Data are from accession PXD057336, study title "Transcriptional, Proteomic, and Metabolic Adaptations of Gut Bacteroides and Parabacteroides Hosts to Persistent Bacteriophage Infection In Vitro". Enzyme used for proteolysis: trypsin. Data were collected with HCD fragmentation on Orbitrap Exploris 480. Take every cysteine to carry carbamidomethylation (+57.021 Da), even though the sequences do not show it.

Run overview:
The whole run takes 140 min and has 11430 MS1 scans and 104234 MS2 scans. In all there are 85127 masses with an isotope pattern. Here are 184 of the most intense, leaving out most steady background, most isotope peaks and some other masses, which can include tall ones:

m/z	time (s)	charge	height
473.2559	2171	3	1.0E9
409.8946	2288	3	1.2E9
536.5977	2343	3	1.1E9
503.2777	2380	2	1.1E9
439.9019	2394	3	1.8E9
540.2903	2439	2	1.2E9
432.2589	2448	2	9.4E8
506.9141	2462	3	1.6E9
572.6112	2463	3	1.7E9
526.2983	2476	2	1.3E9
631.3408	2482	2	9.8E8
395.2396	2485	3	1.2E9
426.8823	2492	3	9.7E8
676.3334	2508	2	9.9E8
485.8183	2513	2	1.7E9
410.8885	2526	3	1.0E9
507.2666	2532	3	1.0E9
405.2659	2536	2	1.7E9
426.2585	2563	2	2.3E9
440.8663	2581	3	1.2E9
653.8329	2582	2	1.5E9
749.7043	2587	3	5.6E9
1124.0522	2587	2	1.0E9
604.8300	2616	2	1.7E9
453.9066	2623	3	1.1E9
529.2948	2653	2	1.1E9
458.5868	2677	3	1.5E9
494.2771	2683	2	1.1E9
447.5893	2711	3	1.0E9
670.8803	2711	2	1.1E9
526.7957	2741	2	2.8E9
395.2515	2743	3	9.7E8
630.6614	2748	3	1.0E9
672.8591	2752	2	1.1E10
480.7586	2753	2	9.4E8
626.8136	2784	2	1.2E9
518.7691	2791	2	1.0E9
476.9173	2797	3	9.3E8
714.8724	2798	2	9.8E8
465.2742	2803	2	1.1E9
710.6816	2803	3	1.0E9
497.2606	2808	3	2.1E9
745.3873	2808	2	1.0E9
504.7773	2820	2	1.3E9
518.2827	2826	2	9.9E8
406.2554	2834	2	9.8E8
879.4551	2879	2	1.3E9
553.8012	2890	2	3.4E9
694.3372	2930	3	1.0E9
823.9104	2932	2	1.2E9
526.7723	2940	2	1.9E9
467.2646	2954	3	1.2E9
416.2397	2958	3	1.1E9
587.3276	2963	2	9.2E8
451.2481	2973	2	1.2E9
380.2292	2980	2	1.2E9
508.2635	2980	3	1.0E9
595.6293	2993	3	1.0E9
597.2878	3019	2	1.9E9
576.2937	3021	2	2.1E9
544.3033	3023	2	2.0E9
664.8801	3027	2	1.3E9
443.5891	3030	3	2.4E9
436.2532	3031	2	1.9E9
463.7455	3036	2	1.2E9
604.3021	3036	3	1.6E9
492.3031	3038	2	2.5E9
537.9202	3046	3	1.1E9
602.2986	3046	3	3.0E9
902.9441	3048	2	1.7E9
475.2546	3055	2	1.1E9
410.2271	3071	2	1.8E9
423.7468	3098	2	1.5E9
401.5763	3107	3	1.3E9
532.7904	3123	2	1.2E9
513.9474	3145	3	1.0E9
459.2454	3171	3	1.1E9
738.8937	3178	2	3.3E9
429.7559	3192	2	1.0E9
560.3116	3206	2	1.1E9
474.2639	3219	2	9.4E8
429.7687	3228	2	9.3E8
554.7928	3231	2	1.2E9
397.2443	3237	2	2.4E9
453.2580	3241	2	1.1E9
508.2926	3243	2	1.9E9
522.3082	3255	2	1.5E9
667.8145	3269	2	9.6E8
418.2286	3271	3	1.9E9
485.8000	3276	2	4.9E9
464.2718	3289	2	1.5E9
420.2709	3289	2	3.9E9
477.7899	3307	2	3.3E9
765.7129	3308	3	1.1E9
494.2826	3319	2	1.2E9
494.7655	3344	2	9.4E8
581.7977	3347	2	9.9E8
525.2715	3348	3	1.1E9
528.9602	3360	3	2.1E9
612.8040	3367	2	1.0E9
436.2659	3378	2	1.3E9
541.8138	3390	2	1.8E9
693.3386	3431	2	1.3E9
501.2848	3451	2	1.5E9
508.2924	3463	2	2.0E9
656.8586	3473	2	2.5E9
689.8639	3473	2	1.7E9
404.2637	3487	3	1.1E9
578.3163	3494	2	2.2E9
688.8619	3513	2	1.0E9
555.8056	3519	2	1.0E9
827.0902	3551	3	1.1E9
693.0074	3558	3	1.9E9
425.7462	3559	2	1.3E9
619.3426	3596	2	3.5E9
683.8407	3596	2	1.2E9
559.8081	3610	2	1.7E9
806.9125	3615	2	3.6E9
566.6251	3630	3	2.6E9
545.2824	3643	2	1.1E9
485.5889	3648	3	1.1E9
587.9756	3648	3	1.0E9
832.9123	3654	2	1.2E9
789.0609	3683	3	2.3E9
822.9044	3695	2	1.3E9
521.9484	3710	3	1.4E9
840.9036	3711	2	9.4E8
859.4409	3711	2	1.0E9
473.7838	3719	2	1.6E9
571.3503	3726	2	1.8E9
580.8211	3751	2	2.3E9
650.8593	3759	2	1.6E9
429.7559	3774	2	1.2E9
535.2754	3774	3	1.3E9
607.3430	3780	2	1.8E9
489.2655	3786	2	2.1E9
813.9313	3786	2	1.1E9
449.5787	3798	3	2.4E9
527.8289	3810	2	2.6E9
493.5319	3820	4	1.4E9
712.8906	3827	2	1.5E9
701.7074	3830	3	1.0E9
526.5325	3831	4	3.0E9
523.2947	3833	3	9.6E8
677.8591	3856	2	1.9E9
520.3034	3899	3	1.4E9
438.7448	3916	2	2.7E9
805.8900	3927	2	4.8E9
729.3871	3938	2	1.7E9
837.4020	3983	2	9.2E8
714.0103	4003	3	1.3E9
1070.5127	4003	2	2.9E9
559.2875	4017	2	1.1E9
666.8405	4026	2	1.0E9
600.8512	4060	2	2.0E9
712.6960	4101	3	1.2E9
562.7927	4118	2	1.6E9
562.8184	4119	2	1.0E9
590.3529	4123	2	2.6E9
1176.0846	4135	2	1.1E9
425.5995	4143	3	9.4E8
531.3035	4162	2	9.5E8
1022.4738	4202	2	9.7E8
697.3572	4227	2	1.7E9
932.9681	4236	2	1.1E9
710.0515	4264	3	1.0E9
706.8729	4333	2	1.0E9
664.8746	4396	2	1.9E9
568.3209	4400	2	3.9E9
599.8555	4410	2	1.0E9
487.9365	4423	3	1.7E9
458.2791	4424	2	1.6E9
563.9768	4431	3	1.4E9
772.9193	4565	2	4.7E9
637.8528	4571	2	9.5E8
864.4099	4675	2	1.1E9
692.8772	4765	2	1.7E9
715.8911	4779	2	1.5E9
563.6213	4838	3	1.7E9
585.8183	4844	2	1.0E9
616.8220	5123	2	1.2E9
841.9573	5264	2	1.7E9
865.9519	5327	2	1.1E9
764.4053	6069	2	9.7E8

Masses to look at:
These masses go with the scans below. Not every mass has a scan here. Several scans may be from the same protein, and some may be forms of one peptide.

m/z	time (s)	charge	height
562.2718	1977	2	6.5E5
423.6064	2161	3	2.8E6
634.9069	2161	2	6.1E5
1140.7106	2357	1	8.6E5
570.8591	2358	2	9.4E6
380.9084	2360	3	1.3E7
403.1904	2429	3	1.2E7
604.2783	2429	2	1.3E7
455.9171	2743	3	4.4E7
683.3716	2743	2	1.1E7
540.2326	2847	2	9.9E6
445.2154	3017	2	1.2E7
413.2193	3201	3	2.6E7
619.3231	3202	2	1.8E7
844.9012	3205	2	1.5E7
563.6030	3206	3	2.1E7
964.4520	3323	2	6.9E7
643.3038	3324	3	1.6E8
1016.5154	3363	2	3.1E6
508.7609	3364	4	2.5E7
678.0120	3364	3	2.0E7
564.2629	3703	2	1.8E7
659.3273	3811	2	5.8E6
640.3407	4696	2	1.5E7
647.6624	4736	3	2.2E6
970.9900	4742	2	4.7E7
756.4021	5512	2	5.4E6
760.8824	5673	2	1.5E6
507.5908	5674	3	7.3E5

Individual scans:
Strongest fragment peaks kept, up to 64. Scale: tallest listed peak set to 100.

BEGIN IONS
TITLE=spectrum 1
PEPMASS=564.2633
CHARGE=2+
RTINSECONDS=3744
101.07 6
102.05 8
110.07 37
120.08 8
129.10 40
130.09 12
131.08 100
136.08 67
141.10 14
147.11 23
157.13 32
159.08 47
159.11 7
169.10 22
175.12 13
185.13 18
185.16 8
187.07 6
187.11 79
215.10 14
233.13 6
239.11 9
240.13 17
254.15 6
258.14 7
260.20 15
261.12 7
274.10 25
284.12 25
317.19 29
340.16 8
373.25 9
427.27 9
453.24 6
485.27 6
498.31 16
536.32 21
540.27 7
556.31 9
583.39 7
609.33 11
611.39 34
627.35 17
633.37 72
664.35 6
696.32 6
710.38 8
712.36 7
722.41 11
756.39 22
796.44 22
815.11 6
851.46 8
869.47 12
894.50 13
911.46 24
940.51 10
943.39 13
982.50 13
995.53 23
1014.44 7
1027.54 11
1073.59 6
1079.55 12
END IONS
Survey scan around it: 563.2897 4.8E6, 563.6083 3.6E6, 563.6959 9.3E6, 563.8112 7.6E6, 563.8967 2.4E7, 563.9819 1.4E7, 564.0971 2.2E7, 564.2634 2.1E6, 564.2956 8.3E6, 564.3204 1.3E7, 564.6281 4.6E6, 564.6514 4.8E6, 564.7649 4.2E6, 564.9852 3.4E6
What it could be: {"LASCWFESK": "90%"}
From: Valine--tRNA ligase (valS, A0A415MYS1, Bacteroides intestinalis)
Matched peaks: immonium E 102.05; immonium F 120.08; y1-H2O 129.10; y1-NH3 130.09; y1 147.11; a2 157.13; b2 185.13; b3-H2O 254.15; y5-NH3++ 340.16; y5 696.32; y7 943.39; y8 1014.44
Probable co-eluting peptide: ALKGQIPADYPYVVR, charge 3, m/z 563.98; its peaks: y1 175.12; y3 373.25; b5 498.31; y4 536.32; b6 611.39; y5 633.37; y6 796.44; b9 894.50; y7 911.46; y8 982.50; y9 1079.55

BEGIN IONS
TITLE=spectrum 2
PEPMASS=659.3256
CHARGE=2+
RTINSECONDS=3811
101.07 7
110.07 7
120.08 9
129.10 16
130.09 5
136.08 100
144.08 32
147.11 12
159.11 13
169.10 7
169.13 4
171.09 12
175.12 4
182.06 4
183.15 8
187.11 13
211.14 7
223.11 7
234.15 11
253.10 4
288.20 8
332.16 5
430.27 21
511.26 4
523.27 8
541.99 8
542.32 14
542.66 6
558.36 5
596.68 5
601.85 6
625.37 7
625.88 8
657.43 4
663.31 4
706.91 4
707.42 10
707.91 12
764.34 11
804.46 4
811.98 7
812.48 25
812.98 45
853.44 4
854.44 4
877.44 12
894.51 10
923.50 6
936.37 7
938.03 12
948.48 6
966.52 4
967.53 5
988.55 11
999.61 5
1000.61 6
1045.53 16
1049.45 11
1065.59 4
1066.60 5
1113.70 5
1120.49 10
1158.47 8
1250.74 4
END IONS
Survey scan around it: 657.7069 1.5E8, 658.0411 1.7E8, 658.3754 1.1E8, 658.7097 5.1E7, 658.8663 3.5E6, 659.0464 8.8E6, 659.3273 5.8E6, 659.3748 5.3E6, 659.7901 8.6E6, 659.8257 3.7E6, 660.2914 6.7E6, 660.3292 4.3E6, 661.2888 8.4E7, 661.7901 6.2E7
What it could be: {"TGNPALTMEDLR": "90%"}
From: Valine--tRNA ligase (valS, A0A415MYS1, Bacteroides intestinalis)
Matched peaks: y1 175.12; y2 288.20; y9++ 523.27; y5 663.31; y7 877.44; y8 948.48; y9 1045.53

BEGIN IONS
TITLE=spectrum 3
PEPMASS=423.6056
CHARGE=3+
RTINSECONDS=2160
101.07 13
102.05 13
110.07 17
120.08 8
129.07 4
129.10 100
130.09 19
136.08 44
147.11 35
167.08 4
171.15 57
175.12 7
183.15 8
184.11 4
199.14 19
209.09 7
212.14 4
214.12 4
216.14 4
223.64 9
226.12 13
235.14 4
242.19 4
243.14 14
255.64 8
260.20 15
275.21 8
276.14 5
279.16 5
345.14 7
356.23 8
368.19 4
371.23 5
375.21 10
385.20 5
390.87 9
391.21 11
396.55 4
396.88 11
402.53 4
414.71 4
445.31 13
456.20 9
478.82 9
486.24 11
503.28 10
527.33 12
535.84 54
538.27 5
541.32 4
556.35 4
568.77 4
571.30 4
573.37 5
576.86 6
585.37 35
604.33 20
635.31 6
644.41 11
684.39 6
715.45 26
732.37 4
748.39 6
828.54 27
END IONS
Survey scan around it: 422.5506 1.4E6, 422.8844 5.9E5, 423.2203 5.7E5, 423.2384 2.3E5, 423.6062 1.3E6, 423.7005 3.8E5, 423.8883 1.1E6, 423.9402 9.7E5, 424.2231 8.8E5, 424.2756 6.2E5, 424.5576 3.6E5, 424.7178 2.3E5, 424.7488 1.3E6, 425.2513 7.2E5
What it could be: {"VVNKLAAQGIKK": "99%"}
From: Valine--tRNA ligase (valS, A0A415MYS1, Bacteroides intestinalis)
Matched peaks: immonium Q 101.07; y1-H2O 129.10; y1-NH3 130.09; y1 147.11; a2 171.15; b2 199.14; b4-H2O++ 212.14; internal VN 214.12; internal KL 242.19; internal NK 243.14; y2 275.21; internal NKL 356.23; y4 445.31; y9++ 478.82; y10-NH3++ 527.33; y10++ 535.84; y5-NH3 556.35; y5 573.37; y11-NH3++ 576.86; y11++ 585.37; y6 644.41; y7 715.45; y8 828.54

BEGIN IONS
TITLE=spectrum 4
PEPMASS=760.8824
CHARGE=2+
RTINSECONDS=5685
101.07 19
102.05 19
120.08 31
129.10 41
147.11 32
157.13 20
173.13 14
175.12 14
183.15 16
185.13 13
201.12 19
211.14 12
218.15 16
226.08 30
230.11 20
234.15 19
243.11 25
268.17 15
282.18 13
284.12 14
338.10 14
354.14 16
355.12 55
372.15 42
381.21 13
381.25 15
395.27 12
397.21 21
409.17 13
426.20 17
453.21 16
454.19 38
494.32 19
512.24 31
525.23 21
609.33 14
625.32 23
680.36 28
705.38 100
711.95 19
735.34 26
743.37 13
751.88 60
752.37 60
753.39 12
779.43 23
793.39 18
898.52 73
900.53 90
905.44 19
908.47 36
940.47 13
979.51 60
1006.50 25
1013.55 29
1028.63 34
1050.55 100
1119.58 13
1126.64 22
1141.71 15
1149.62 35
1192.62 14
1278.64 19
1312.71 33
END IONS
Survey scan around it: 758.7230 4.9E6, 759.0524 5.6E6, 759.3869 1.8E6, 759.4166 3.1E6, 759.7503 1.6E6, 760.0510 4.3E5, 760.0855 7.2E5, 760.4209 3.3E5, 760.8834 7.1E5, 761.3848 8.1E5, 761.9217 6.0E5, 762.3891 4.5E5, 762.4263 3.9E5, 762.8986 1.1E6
What it could be: {"QNEVAAEVADLFSK": "99%"}
From: Valine--tRNA ligase (valS, A0A415MYS1, Bacteroides intestinalis)
Matched peaks: a1 101.07; immonium E 102.05; immonium F 120.08; y1-H2O 129.10; y1 147.11; b2-NH3 226.08; y2 234.15; b2 243.11; b3-H2O 354.14; b3-NH3 355.12; b3 372.15; y3 381.21; b4-H2O 453.21; b4-NH3 454.19; b5-NH3 525.23; y5 609.33; y6 680.36; parent-H2O++ 751.88; parent-NH3++ 752.37; y7 779.43; y8 908.47; y9 979.51; y10 1050.55; y11 1149.62; y12 1278.64

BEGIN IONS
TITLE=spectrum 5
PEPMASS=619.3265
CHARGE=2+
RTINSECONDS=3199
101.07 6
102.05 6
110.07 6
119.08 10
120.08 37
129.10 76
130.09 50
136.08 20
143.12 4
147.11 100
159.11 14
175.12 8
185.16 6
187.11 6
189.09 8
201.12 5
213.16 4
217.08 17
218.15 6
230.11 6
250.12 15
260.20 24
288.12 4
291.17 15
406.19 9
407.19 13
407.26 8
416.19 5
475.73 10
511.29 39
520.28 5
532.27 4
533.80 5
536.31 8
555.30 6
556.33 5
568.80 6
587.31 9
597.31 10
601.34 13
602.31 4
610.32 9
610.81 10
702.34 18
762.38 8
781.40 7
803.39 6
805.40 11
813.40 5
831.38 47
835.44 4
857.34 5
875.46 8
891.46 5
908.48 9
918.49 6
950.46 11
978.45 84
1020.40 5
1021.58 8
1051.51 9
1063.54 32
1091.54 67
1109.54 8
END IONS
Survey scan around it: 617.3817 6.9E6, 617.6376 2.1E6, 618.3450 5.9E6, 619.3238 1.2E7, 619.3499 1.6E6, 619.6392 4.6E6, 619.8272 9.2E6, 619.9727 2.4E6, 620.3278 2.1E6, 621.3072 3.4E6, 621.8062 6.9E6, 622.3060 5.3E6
What it could be: {"TDLTRDEFLK": "99%"}
From: Valine--tRNA ligase (valS, A0A415MYS1, Bacteroides intestinalis)
Matched peaks: immonium E 102.05; immonium F 120.08; y1-H2O 129.10; y1-NH3 130.09; y1 147.11; a2 189.09; b2 217.08; y2 260.20; b7-H2O++ 407.19; y3 407.26; b7++ 416.19; y8++ 511.29; y4 536.31; y9++ 568.80; b5 587.31; parent-H2O++ 610.32; parent-NH3++ 610.81; b6 702.34; a7 803.39; b7 831.38; y7-NH3 891.46; y7 908.48; a8 950.46; b8 978.45; a9 1063.54; b9 1091.54

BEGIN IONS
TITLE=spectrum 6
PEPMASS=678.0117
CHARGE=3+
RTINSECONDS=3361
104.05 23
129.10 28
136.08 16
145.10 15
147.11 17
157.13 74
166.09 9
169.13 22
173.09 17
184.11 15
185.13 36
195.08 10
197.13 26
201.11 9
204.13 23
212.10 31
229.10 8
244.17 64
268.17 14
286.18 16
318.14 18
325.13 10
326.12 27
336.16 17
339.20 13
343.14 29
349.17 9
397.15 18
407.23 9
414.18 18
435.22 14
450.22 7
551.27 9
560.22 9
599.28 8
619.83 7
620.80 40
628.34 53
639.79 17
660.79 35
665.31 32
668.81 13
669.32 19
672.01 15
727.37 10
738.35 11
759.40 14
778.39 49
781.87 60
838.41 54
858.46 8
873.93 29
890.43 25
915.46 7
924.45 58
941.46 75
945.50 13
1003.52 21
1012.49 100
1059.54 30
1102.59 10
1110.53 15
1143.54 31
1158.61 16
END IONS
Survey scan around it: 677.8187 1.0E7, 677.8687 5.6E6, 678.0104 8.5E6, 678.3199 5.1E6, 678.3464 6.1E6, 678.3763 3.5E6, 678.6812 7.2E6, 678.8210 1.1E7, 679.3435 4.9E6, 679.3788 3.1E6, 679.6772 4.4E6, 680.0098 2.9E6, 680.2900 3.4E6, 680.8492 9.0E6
What it could be: {"ALTALSDEEVIYKEEHGK": "99%"}
From: Valine--tRNA ligase (valS, A0A415MYS1, Bacteroides intestinalis)
Matched peaks: y1-H2O 129.10; immonium Y 136.08; y1 147.11; a2 157.13; b2 185.13; y2 204.13; b3-H2O 268.17; b3 286.18; b4-H2O 339.20; y5 599.28; parent-H2O+++ 672.01; y6 727.37; y12++ 738.35; y13++ 781.87; y14++ 838.41; y15++ 873.93; y7 890.43; y16-H2O++ 915.46; y16++ 924.45; y8 1003.52; y9 1102.59
Probable co-eluting peptide: NPMAYLNTTSDK, charge 2, m/z 677.82; its peaks: b2 212.10; b3 343.14; y3 349.17; b4 414.18; y4 450.22; y5 551.27; y6 665.31; y7 778.39; y8 941.46; y9 1012.49; y10 1143.54

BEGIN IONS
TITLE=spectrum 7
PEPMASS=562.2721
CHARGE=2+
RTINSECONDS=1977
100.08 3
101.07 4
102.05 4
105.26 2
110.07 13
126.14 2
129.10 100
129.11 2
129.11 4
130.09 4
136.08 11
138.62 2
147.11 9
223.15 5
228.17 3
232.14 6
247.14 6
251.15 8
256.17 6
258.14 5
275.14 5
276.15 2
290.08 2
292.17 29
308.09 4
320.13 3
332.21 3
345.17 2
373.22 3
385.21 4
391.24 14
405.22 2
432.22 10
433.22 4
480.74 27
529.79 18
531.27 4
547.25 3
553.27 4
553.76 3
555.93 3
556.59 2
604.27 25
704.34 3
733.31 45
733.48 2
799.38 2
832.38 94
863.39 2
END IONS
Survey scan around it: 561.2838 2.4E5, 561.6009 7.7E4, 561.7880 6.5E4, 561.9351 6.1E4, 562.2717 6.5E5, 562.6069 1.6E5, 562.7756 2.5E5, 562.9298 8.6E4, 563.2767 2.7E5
What it could be: {"YKVEGDAEGR": "99%"}
From: Valine--tRNA ligase (valS, A0A415MYS1, Bacteroides intestinalis)
Matched peaks: immonium E 102.05; immonium R 129.11; immonium Y 136.08; internal KV 228.17; y2 232.14; b2-NH3 275.14; b2 292.17; b3-H2O 373.22; b3 391.24; y4 432.22; y9++ 480.74; y5 547.25; parent-H2O++ 553.27; parent-NH3++ 553.76; y6 604.27; y7 733.31; y8 832.38

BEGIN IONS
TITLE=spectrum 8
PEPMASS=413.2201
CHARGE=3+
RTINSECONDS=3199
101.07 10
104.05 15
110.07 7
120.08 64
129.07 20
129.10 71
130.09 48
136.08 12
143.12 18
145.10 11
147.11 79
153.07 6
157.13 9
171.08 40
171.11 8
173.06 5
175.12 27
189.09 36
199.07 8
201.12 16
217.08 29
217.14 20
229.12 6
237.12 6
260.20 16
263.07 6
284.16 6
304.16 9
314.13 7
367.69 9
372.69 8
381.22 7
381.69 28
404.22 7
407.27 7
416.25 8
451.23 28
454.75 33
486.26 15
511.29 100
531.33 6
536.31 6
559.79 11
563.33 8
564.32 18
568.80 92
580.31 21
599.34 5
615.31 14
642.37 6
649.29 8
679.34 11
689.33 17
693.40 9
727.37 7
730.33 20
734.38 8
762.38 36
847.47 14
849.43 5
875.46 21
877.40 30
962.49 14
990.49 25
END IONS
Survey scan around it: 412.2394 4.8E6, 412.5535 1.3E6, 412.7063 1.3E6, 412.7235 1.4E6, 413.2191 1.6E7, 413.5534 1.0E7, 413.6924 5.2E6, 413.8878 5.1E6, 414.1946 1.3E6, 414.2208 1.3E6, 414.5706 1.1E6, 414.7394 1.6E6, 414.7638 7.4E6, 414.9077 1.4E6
The same neutral mass as scan 5, in a different charge state and at about the same time. Shared peaks include that scan's b2, y1, y2, y3, y4, y8++ and y9++.
What it could be: {"TDLTRDEFLK": "95%"}
From: Valine--tRNA ligase (valS, A0A415MYS1, Bacteroides intestinalis)
Matched peaks: immonium F 120.08; y1-H2O 129.10; y1-NH3 130.09; y1 147.11; a2 189.09; b2-H2O 199.07; internal DL-CO 201.12; b2 217.08; internal DL 229.12; y2 260.20; y6++ 404.22; y3 407.27; y7++ 454.75; internal DLTR 486.26; y8++ 511.29; y4 536.31; y9-H2O++ 559.79; y9++ 568.80

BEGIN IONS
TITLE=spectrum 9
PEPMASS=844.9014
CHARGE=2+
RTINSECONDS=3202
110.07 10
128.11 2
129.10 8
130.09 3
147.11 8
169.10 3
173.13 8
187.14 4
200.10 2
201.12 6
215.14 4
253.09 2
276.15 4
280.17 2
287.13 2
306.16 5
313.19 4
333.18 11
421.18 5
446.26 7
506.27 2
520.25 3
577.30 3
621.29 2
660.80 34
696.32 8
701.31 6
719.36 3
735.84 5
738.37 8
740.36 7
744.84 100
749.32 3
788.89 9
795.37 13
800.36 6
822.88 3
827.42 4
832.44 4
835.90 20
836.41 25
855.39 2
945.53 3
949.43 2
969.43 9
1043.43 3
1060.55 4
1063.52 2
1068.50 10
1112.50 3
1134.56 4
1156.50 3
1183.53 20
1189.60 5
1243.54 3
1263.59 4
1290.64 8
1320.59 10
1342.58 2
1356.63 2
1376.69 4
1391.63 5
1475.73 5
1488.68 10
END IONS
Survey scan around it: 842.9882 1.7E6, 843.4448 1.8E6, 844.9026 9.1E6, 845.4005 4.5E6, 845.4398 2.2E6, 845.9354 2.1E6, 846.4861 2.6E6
What it could be: {"VTPAHDVNDYMLGEK": "99%"}
From: Valine--tRNA ligase (valS, A0A415MYS1, Bacteroides intestinalis)
Matched peaks: immonium H 110.07; y1-H2O 129.10; y1-NH3 130.09; y1 147.11; internal PA 169.10; a2 173.13; b2 201.12; internal HD 253.09; y2 276.15; b3-H2O 280.17; internal PAH 306.16; y3 333.18; internal PAHD 421.18; y4 446.26; b5 506.27; internal PAHDV 520.25; y5 577.30; b6 621.29; y11++ 660.80; y12++ 696.32; y13-H2O++ 735.84; y6 740.36; y13++ 744.84; y14++ 795.37; y7 855.39; b9 949.43; y8 969.43; y9 1068.50; b10 1112.50; y10 1183.53; b11 1243.54; y11 1320.59; b12 1356.63; y12 1391.63; y13 1488.68
Probable co-eluting peptide: ITGQTEDLLDEAKEK, charge 2, m/z 845.43; its peaks: b2 215.14; y6 719.36; y7 832.44; y8 945.53; y9 1060.55; y10 1189.60; y11 1290.64; y13 1475.73

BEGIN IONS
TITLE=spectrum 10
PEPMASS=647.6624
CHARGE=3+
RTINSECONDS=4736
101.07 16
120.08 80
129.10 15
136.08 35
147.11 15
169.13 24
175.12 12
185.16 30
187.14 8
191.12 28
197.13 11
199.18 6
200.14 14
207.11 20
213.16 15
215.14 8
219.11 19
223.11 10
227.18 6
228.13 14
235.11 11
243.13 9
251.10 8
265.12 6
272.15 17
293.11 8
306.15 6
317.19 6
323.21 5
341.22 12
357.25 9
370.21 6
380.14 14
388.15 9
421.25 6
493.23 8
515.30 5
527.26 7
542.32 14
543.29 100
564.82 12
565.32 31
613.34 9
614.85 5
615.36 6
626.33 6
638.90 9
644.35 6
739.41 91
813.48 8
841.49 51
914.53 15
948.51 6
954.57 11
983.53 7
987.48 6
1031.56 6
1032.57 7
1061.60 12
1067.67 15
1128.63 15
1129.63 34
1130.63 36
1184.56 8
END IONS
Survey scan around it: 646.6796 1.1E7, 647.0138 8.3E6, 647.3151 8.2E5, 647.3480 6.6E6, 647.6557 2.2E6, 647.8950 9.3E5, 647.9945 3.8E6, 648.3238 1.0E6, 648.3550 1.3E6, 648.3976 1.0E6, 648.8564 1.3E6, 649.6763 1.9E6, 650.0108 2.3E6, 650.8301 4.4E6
What it could be: {"LVSGWTIDDSQPVPEAAR": "99%"}
From: Valine--tRNA ligase (valS, A0A415MYS1, Bacteroides intestinalis)
Matched peaks: immonium Q 101.07; y1 175.12; a2 185.16; b2 213.16; y5++ 272.15; y3 317.19; y7++ 370.21; a5 515.30; b5 543.29; b6-H2O 626.33; b6 644.35; y7 739.41; b9 987.48; y11 1184.56

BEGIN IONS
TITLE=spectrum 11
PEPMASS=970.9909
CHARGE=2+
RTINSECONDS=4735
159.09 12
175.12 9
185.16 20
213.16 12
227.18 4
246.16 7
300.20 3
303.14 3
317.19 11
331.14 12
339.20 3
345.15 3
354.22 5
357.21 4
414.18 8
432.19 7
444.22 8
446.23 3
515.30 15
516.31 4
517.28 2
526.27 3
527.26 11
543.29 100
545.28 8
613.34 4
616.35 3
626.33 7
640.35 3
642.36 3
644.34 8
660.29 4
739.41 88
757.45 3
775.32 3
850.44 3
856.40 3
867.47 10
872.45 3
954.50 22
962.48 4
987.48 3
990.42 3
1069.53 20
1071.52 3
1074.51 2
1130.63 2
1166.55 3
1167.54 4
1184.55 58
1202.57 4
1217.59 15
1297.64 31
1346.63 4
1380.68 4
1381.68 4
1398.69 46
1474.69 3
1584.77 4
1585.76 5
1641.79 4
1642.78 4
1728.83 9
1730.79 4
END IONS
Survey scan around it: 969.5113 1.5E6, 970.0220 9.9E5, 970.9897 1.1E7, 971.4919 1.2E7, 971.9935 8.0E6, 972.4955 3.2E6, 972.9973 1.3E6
The same neutral mass as scan 10, at another charge and at about the same time. The peaks in common include scan 10's b2, b5, b6, b9, y1, y3, y7 and y11.
What it could be: {"LVSGWTIDDSQPVPEAAR": "99%"}
From: Valine--tRNA ligase (valS, A0A415MYS1, Bacteroides intestinalis)
Matched peaks: immonium W 159.09; y1 175.12; a2 185.16; b2 213.16; y2 246.16; b3 300.20; y3 317.19; internal SGW 331.14; b4-H2O 339.20; internal GWT 345.15; b4 357.21; internal SGWT 432.19; y4 446.23; a5 515.30; y5-NH3 526.27; b5 543.29; a6 616.35; b6-H2O 626.33; y6 642.36; b6 644.34; y7 739.41; y8-NH3 850.44; y16-NH3++ 856.40; y8 867.47; b8 872.45; y9 954.50; parent-NH3++ 962.48; b9 987.48; y10 1069.53; b10 1074.51; y11-H2O 1166.55; y11-NH3 1167.54; y11 1184.55; b11 1202.57; y12 1297.64; b13-H2O 1380.68; b13-H2O isotope 1381.68; b13 1398.69; y14 1584.77; y14 isotope 1585.76; y15 1641.79; y16 1728.83
Probable co-eluting peptide: LLIQQEPDASSFPNGGIR, charge 2, m/z 971.50; its peaks: b2 227.18; y6 613.34; y12 1217.59; y13 1346.63; y14 1474.69

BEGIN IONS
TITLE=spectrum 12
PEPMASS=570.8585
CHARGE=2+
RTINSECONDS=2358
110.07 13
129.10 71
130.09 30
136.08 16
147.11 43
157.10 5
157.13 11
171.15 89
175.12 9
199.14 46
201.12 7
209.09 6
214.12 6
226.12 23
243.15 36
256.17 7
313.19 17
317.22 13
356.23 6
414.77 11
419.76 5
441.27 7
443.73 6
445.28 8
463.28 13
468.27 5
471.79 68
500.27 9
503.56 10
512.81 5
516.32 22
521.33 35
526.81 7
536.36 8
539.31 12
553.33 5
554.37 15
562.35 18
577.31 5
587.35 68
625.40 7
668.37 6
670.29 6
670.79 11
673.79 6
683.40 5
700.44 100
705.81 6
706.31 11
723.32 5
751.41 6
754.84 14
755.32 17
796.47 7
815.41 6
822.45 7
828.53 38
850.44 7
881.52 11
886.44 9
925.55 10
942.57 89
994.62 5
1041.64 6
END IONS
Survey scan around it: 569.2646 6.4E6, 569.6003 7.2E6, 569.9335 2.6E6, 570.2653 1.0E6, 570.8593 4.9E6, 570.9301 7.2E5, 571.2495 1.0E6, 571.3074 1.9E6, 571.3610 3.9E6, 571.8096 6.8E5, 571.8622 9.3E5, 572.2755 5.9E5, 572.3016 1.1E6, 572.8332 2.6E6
Relative to scan 3, the neutral mass is about 128.09 Da lighter. Shared peaks include scan 3's b2 and y1. Shifted by that mass: scan 3's y4 to 317.22 (y3 here), y5 to 445.28 (y4 here), y6 to 516.32 (y5 here), y7 to 587.35 (y6 here), y8 to 700.44 (y7 here).
What it could be: {"VVNKLAAQGIK": "99%"}
From: Valine--tRNA ligase (valS, A0A415MYS1, Bacteroides intestinalis)
Matched peaks: y1-H2O 129.10; y1-NH3 130.09; y1 147.11; a2 171.15; b2 199.14; internal VN 214.12; internal NK 243.15; b3 313.19; y3 317.22; internal NKL 356.23; y8++ 414.77; y4 445.28; y9-NH3++ 463.28; y9++ 471.79; y10-NH3++ 512.81; y5 516.32; y10++ 521.33; b5-H2O 536.36; b5 554.37; y6 587.35; b6 625.40; y7 700.44; y8 828.53; b9 881.52; y9-NH3 925.55; y9 942.57; y10 1041.64
Probable co-eluting peptide: AALAM(+15.99)HAELAK, charge 2, m/z 571.31; its peaks: b3 256.17; y6 668.37; y7 815.41; y8 886.44

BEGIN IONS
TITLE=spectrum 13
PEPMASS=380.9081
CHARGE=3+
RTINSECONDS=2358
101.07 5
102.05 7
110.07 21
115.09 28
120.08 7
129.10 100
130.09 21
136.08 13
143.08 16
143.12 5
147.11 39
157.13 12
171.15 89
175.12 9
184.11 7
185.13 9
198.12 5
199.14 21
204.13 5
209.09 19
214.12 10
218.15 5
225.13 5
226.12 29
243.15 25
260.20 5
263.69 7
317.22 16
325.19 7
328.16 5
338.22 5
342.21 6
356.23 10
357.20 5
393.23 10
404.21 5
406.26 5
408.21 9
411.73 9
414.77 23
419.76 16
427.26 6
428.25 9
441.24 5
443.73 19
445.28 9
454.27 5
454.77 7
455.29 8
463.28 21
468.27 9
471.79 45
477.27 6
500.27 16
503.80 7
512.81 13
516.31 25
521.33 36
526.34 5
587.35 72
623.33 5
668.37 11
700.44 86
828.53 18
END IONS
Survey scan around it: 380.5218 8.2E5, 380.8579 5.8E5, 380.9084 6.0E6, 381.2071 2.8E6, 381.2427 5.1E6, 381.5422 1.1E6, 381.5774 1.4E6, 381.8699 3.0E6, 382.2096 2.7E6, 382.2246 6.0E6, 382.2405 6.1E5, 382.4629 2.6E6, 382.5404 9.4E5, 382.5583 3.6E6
The same neutral mass as scan 12, at another charge and at about the same time. The peaks in common include that scan's y4, y5, y6, y7, y8, y8++, y9++ and y10++.
What it could be: {"VVNKLAAQGIK": "99%"}
From: Valine--tRNA ligase (valS, A0A415MYS1, Bacteroides intestinalis)
Matched peaks: immonium Q 101.07; internal AA-CO 115.09; y1-H2O 129.10; y1-NH3 130.09; internal AA 143.08; y1 147.11; internal LA-CO 157.13; a2 171.15; internal LA 185.13; b2 199.14; internal VN 214.12; internal NK 243.15; y2 260.20; y3 317.22; internal AAQG 328.16; internal VNK 342.21; internal NKL 356.23; y8-NH3++ 406.26; y8++ 414.77; y4-NH3 428.25; y4 445.28; y9-NH3++ 463.28; y9++ 471.79; y10-NH3++ 512.81; y5 516.31; y10++ 521.33; y6 587.35; y7 700.44; y8 828.53

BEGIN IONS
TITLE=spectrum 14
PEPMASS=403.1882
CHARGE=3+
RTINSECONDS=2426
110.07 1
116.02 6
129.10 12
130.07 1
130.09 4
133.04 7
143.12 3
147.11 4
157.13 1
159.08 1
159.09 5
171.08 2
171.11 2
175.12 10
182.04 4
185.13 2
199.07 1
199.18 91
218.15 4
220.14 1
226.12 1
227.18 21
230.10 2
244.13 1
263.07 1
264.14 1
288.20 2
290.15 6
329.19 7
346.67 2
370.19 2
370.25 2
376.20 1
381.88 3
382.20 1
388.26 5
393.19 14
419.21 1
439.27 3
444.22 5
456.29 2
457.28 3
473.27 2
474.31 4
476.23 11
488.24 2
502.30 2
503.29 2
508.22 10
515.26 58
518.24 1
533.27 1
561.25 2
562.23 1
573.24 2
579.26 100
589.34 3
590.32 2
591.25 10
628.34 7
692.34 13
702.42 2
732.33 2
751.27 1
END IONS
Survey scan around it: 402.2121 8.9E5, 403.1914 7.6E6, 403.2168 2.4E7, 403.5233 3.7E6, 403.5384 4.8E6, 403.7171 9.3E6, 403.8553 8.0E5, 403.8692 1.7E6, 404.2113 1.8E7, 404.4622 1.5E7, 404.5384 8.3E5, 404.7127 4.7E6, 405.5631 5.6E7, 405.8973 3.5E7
What it could be: {"KLGASCDWDR": "90%"}
From: Valine--tRNA ligase (valS, A0A415MYS1, Bacteroides intestinalis)
Matched peaks: immonium C(cam) 133.04; immonium W 159.09; y1 175.12; b5-H2O++ 220.14; y3-NH3++ 230.10; y2 290.15; b4 370.25; b5-H2O 439.27; b5 457.28; y3 476.23; b9-H2O++ 508.22; y4-H2O 573.24; y4 591.25; b7 732.33

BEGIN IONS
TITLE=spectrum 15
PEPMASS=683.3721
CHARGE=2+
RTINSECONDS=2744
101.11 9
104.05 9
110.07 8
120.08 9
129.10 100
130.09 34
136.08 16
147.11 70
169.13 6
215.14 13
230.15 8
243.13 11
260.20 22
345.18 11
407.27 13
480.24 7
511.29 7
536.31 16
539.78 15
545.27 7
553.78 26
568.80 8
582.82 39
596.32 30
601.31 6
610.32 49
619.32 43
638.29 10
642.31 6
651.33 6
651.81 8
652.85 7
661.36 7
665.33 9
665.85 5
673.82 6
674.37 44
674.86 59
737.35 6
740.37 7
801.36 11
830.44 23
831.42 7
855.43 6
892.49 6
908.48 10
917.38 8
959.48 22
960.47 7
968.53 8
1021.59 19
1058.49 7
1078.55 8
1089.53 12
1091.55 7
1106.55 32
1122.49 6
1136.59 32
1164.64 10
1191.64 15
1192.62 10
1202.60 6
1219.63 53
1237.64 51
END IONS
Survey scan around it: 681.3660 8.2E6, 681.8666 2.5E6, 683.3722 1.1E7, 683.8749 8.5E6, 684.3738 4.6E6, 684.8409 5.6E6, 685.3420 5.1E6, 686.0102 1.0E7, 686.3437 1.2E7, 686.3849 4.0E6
Relative to scan 8, the neutral mass is about 128.09 Da heavier. Shared peaks include scan 8's y1, y2, y3, y4, y8++ and y9++. Shifted by that mass: that scan's b2 to 345.18 (b3 here).
What it could be: {"KTDLTRDEFLK": "99%"}
From: Valine--tRNA ligase (valS, A0A415MYS1, Bacteroides intestinalis)
Matched peaks: a1 101.11; immonium F 120.08; y1-H2O 129.10; y1-NH3 130.09; y1 147.11; internal LT 215.14; b2 230.15; y2 260.20; b3 345.18; y3 407.27; b8++ 480.24; y8++ 511.29; y4 536.31; b9-NH3++ 545.27; b9++ 553.78; y9++ 568.80; b10-H2O++ 601.31; b10++ 610.32; y10++ 619.32; y5 651.33; parent-H2O++ 674.37; parent-NH3++ 674.86; b7 830.44; y7 908.48; b8 959.48; a9 1078.55; b9-NH3 1089.53; b9 1106.55; y9 1136.59; a10 1191.64; b10-NH3 1202.60; b10 1219.63; y10 1237.64

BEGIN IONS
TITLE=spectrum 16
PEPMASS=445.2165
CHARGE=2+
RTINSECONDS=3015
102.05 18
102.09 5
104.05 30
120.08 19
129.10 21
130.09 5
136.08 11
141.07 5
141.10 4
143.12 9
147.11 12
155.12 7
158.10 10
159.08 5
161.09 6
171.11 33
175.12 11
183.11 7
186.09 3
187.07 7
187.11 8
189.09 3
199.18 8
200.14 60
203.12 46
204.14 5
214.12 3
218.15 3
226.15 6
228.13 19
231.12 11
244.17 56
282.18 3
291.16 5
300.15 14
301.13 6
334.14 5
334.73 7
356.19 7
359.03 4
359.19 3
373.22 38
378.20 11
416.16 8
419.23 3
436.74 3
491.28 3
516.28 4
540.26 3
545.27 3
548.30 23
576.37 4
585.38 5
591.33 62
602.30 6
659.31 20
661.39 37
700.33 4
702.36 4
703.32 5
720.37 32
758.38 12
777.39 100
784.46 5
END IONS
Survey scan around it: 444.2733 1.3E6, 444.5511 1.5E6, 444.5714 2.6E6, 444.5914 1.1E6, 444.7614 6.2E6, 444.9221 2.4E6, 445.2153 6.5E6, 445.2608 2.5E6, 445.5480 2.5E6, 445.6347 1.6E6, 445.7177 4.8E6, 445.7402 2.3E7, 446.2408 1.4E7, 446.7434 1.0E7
What it could be: {"MVNWDPK": "99%"}
From: Valine--tRNA ligase (valS, A0A415MYS1, Bacteroides intestinalis)
Matched peaks: immonium M 104.05; y1-H2O 129.10; y1-NH3 130.09; y1 147.11; a2 203.12; y2-H2O 226.15; b2 231.12; y2 244.17; y3 359.19; internal NWD 416.16; y4 545.27; y5 659.31; y6 758.38

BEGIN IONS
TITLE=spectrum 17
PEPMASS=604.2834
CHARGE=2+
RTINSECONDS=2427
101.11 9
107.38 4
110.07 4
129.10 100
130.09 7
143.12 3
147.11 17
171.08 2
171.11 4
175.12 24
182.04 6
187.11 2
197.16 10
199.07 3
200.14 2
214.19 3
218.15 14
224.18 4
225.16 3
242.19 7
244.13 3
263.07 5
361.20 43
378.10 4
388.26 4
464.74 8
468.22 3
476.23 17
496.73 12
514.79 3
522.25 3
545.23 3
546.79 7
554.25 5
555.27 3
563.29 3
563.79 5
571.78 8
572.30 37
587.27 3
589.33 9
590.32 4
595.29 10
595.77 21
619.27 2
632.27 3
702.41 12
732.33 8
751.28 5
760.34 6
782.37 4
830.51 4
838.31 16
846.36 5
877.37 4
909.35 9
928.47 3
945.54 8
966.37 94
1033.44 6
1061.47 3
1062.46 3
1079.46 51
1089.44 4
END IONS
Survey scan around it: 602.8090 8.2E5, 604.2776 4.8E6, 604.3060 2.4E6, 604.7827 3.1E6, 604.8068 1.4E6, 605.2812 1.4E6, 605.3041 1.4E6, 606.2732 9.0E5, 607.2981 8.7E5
Same neutral mass as scan 14, in a different charge state and at about the same time. The peaks in common include scan 14's b7, y1 and y3.
What it could be: {"KLGASCDWDR": "90%"}
From: Valine--tRNA ligase (valS, A0A415MYS1, Bacteroides intestinalis)
Matched peaks: a1 101.11; internal LG-CO 143.12; internal LG 171.11; y1 175.12; a2 214.19; b2-H2O 224.18; b2-NH3 225.16; b2 242.19; y3 476.23; b7 732.33; y5 751.28; y6 838.31; y7 909.35; y8 966.37; b9 1033.44; y9 1079.46
Probable co-eluting peptide: DM(+15.99)DKLSNGLAK, charge 2, m/z 604.30; its peaks: y1 147.11; y2 218.15; b2 263.07; b3 378.10; y4 388.26; y6 589.33; b5 619.27; y7 702.41; y8 830.51; b8 877.37; y9 945.54

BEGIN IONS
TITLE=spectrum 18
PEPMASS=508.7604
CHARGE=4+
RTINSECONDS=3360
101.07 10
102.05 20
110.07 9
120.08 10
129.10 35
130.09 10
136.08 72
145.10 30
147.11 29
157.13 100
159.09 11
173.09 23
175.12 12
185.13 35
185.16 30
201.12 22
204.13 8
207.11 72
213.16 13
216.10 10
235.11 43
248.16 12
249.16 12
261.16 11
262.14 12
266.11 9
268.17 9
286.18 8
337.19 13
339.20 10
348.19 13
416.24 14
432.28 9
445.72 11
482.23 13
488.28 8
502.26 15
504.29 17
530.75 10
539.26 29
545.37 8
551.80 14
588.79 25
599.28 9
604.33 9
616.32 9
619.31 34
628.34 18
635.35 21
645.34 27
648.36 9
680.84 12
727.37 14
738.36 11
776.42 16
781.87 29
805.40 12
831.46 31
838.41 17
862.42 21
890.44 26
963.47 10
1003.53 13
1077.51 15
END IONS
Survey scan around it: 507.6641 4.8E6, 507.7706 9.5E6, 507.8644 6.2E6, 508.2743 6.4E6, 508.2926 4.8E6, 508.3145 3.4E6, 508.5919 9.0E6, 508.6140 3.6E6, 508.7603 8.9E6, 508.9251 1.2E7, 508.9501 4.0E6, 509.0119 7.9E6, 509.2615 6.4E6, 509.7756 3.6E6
The same neutral mass as scan 6, at another charge and at about the same time. Shared peaks include scan 6's y2, y5, y6, y7, y8, y12++, y13++ and y14++.
What it could be: {"ALTALSDEEVIYKEEHGK": "99%"}
From: Valine--tRNA ligase (valS, A0A415MYS1, Bacteroides intestinalis)
Matched peaks: immonium E 102.05; immonium H 110.07; y1-H2O 129.10; y1-NH3 130.09; immonium Y 136.08; y1 147.11; a2 157.13; b2 185.13; y2 204.13; b3-H2O 268.17; b3 286.18; b4-H2O 339.20; y7++ 445.72; y8++ 502.26; y9++ 551.80; y5 599.28; y10++ 616.32; y11++ 680.84; y6 727.37; y12++ 738.36; y13++ 781.87; y14++ 838.41; y7 890.44; y8 1003.53

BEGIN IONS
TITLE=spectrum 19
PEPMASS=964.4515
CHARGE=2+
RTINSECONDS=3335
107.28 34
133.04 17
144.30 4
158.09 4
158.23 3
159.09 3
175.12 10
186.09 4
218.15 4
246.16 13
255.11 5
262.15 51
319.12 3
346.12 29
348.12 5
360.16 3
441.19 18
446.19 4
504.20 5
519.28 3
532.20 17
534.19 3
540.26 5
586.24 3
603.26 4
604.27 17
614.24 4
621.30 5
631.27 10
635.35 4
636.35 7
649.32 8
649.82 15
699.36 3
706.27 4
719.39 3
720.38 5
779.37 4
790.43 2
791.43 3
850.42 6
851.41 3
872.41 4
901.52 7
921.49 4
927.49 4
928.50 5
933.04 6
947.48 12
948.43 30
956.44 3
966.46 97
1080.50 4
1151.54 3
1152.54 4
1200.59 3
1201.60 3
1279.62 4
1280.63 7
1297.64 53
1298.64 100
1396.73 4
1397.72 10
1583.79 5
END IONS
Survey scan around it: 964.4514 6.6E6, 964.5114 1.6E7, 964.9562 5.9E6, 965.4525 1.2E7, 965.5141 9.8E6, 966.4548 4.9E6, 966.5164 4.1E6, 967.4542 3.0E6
What it could be: {"NACWVPGTDHASIATEAK": "99%"}
From: Valine--tRNA ligase (valS, A0A415MYS1, Bacteroides intestinalis)
Matched peaks: immonium C(cam) 133.04; a2 158.09; immonium W 159.09; b2 186.09; y2 218.15; b3 346.12; a4 504.20; y5 519.28; b4 532.20; b5-NH3 614.24; b5 631.27; y13++ 649.32; y7 719.39; y8 790.43; y9 927.49; y12 1200.59; y12 isotope 1201.60; y13-H2O 1279.62; y13 1297.64

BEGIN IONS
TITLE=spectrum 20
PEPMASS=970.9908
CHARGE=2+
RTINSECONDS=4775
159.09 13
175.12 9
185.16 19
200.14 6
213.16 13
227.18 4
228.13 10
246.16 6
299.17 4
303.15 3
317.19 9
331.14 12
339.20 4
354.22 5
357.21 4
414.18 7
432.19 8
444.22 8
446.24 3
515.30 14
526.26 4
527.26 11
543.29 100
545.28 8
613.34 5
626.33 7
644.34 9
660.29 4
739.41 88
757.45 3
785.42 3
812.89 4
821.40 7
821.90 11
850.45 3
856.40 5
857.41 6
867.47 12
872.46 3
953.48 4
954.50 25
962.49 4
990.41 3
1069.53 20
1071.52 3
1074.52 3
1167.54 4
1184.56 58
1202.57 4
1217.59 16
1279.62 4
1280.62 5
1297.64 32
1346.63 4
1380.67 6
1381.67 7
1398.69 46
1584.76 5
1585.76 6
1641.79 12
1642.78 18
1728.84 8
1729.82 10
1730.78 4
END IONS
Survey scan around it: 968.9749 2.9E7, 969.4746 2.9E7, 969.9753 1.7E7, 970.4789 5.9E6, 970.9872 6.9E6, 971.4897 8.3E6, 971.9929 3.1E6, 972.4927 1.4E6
The same precursor as scan 11. The peaks in common include scan 11's y7, y8, y9, y10, y11, y12, y14 and y15.
What it could be: {"LVSGWTIDDSQPVPEAAR": "99%"}
From: Valine--tRNA ligase (valS, A0A415MYS1, Bacteroides intestinalis)
Matched peaks: immonium W 159.09; y1 175.12; a2 185.16; b2 213.16; y2 246.16; y3 317.19; internal SGW 331.14; b4-H2O 339.20; b4 357.21; internal SGWT 432.19; y4 446.24; a5 515.30; y5-NH3 526.26; b5 543.29; b6-H2O 626.33; b6 644.34; y7 739.41; y15++ 821.40; y15++ isotope 821.90; y8-NH3 850.45; y16-NH3++ 856.40; y8 867.47; b8 872.46; y9 954.50; y10 1069.53; b10 1074.52; y11-NH3 1167.54; y11 1184.56; b11 1202.57; y12-NH3 1280.62; y12 1297.64; b13-H2O 1380.67; b13-NH3 1381.67; b13 1398.69; y14 1584.76; y14 isotope 1585.76; y15 1641.79; y15 isotope 1642.78

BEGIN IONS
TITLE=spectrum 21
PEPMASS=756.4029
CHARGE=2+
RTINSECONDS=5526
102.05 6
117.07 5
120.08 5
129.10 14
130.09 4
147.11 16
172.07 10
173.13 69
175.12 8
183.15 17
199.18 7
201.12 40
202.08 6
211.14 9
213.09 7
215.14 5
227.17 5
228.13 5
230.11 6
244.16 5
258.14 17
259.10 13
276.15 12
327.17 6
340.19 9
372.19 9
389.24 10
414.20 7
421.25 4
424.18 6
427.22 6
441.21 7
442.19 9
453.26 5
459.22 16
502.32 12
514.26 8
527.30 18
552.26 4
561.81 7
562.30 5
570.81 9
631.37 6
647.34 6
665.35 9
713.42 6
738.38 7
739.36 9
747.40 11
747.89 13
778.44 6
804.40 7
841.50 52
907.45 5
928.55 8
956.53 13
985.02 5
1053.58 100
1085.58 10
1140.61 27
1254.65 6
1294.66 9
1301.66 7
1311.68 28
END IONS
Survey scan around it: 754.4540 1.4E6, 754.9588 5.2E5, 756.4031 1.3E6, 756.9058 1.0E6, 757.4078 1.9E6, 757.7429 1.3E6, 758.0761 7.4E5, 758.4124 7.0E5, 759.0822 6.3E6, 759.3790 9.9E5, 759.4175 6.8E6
What it could be: {"SLGNSPDPLELIEK": "99%"}
From: Valine--tRNA ligase (valS, A0A415MYS1, Bacteroides intestinalis)
Matched peaks: immonium E 102.05; y1-H2O 129.10; y1-NH3 130.09; y1 147.11; internal GN 172.07; a2 173.13; internal PL-CO 183.15; internal LI-CO 199.18; b2 201.12; internal NS 202.08; internal PL 211.14; internal PD 213.09; internal LI 227.17; b3 258.14; internal GNS 259.10; y2 276.15; internal PLE 340.19; b4 372.19; y3 389.24; b5-H2O 441.21; b5-NH3 442.19; b5 459.22; y4 502.32; y9++ 527.30; y10-H2O++ 561.81; y10-NH3++ 562.30; y10++ 570.81; y5 631.37; y12-H2O++ 647.34; internal PDPLEL 665.35; parent-H2O++ 747.40; parent-NH3++ 747.89; y7 841.50; y8 956.53; y9 1053.58; y10 1140.61; y11 1254.65; y12-NH3 1294.66; y12 1311.68

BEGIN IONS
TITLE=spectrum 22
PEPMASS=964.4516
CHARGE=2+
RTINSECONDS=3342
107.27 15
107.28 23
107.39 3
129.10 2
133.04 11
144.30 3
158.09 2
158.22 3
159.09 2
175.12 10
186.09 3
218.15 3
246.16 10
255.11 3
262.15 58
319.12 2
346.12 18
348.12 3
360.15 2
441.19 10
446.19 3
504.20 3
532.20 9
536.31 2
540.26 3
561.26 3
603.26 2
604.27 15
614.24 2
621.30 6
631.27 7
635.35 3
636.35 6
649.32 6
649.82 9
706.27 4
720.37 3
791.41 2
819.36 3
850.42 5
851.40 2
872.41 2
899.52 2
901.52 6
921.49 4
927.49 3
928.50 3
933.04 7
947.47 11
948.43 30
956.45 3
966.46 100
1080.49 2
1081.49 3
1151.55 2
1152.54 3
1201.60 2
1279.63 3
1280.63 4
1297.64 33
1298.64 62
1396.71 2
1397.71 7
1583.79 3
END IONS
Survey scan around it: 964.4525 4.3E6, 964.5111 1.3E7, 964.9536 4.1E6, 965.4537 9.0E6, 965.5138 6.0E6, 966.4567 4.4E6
The same precursor as scan 19 and at about the same time. The peaks in common include that scan's b2, b3, b4, b5, y2, y9, y13 and y13++.
What it could be: {"NACWVPGTDHASIATEAK": "90%"}
From: Valine--tRNA ligase (valS, A0A415MYS1, Bacteroides intestinalis)
Matched peaks: y1-H2O 129.10; immonium C(cam) 133.04; a2 158.09; immonium W 159.09; b2 186.09; y2 218.15; b3 346.12; a4 504.20; b4 532.20; b5-NH3 614.24; b5 631.27; y13++ 649.32; y13++ isotope 649.82; y9 927.49; y9 isotope 928.50; y13-H2O 1279.63; y13-H2O isotope 1280.63; y13 1297.64; y14 1396.71

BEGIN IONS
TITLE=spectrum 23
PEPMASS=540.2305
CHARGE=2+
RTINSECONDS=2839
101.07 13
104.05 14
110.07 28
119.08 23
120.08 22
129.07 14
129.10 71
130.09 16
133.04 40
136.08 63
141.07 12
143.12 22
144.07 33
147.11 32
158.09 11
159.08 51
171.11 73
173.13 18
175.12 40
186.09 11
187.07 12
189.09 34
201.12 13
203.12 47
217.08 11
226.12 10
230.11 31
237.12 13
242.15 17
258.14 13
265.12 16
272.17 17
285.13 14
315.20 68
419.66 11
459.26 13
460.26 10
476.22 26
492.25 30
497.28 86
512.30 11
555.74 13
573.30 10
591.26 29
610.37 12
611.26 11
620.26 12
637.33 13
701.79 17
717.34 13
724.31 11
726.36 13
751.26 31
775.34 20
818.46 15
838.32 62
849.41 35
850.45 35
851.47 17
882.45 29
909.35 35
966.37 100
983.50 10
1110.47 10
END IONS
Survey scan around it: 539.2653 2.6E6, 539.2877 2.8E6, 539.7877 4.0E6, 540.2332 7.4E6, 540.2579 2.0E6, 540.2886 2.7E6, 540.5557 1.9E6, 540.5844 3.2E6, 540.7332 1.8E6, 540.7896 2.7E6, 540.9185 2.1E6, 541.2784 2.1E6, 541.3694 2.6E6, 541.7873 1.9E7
Compared with scan 14, this peptide measures about 128.10 Da lighter. Shared peaks include scan 14's y1, y3 and y4. Shifted by that mass: scan 14's b4 to 242.15 (b3 here).
What it could be: {"LGASCDWDR": "99%"}
From: Valine--tRNA ligase (valS, A0A415MYS1, Bacteroides intestinalis)
Matched peaks: immonium C(cam) 133.04; a2 143.12; y1-NH3 158.09; b2 171.11; y1 175.12; b3 242.15; y6++ 419.66; y3 476.22; y4 591.26; y6 838.32; y7 909.35; y8 966.37

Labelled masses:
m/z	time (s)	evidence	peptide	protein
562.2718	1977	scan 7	YKVEGDAEGR	valS
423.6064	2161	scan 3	VVNKLAAQGIKK	valS
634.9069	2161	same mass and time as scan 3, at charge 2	VVNKLAAQGIKK	valS
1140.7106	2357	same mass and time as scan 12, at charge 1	VVNKLAAQGIK	valS
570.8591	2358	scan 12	VVNKLAAQGIK	valS
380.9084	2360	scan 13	VVNKLAAQGIK	valS
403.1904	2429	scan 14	KLGASCDWDR	valS
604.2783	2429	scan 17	KLGASCDWDR	valS
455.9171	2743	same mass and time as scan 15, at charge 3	KTDLTRDEFLK	valS
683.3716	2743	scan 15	KTDLTRDEFLK	valS
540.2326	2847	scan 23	LGASCDWDR	valS
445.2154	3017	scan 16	MVNWDPK	valS
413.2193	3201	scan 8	TDLTRDEFLK	valS
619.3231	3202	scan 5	TDLTRDEFLK	valS
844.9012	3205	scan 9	VTPAHDVNDYMLGEK	valS
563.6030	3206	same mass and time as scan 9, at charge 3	VTPAHDVNDYMLGEK	valS
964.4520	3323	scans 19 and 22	NACWVPGTDHASIATEAK	valS
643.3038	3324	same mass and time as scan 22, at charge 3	NACWVPGTDHASIATEAK	valS
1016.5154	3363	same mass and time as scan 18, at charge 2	ALTALSDEEVIYKEEHGK	valS
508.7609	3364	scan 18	ALTALSDEEVIYKEEHGK	valS
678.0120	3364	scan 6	ALTALSDEEVIYKEEHGK	valS
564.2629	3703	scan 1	LASCWFESK	valS
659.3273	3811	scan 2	TGNPALTMEDLR	valS
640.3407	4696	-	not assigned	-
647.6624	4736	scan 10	LVSGWTIDDSQPVPEAAR	valS
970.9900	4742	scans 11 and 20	LVSGWTIDDSQPVPEAAR	valS
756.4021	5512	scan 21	SLGNSPDPLELIEK	valS
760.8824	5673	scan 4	QNEVAAEVADLFSK	valS
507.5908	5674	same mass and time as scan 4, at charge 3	QNEVAAEVADLFSK	valS

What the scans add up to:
- Scans 1, 2, 3, 4, 5, 6, 7, 8, 9, 10, 11, 12, 13, 14, 15, 16, 17, 18, 19, 20, 21, 22 and 23: 16 peptides of Valine--tRNA ligase (valS, A0A415MYS1, Bacteroides intestinalis). These scans cover residues 73-112, 131-140, 172-196, 202-211, 274-288, 440-451, 538-551 and 594-634 of its 876 residues.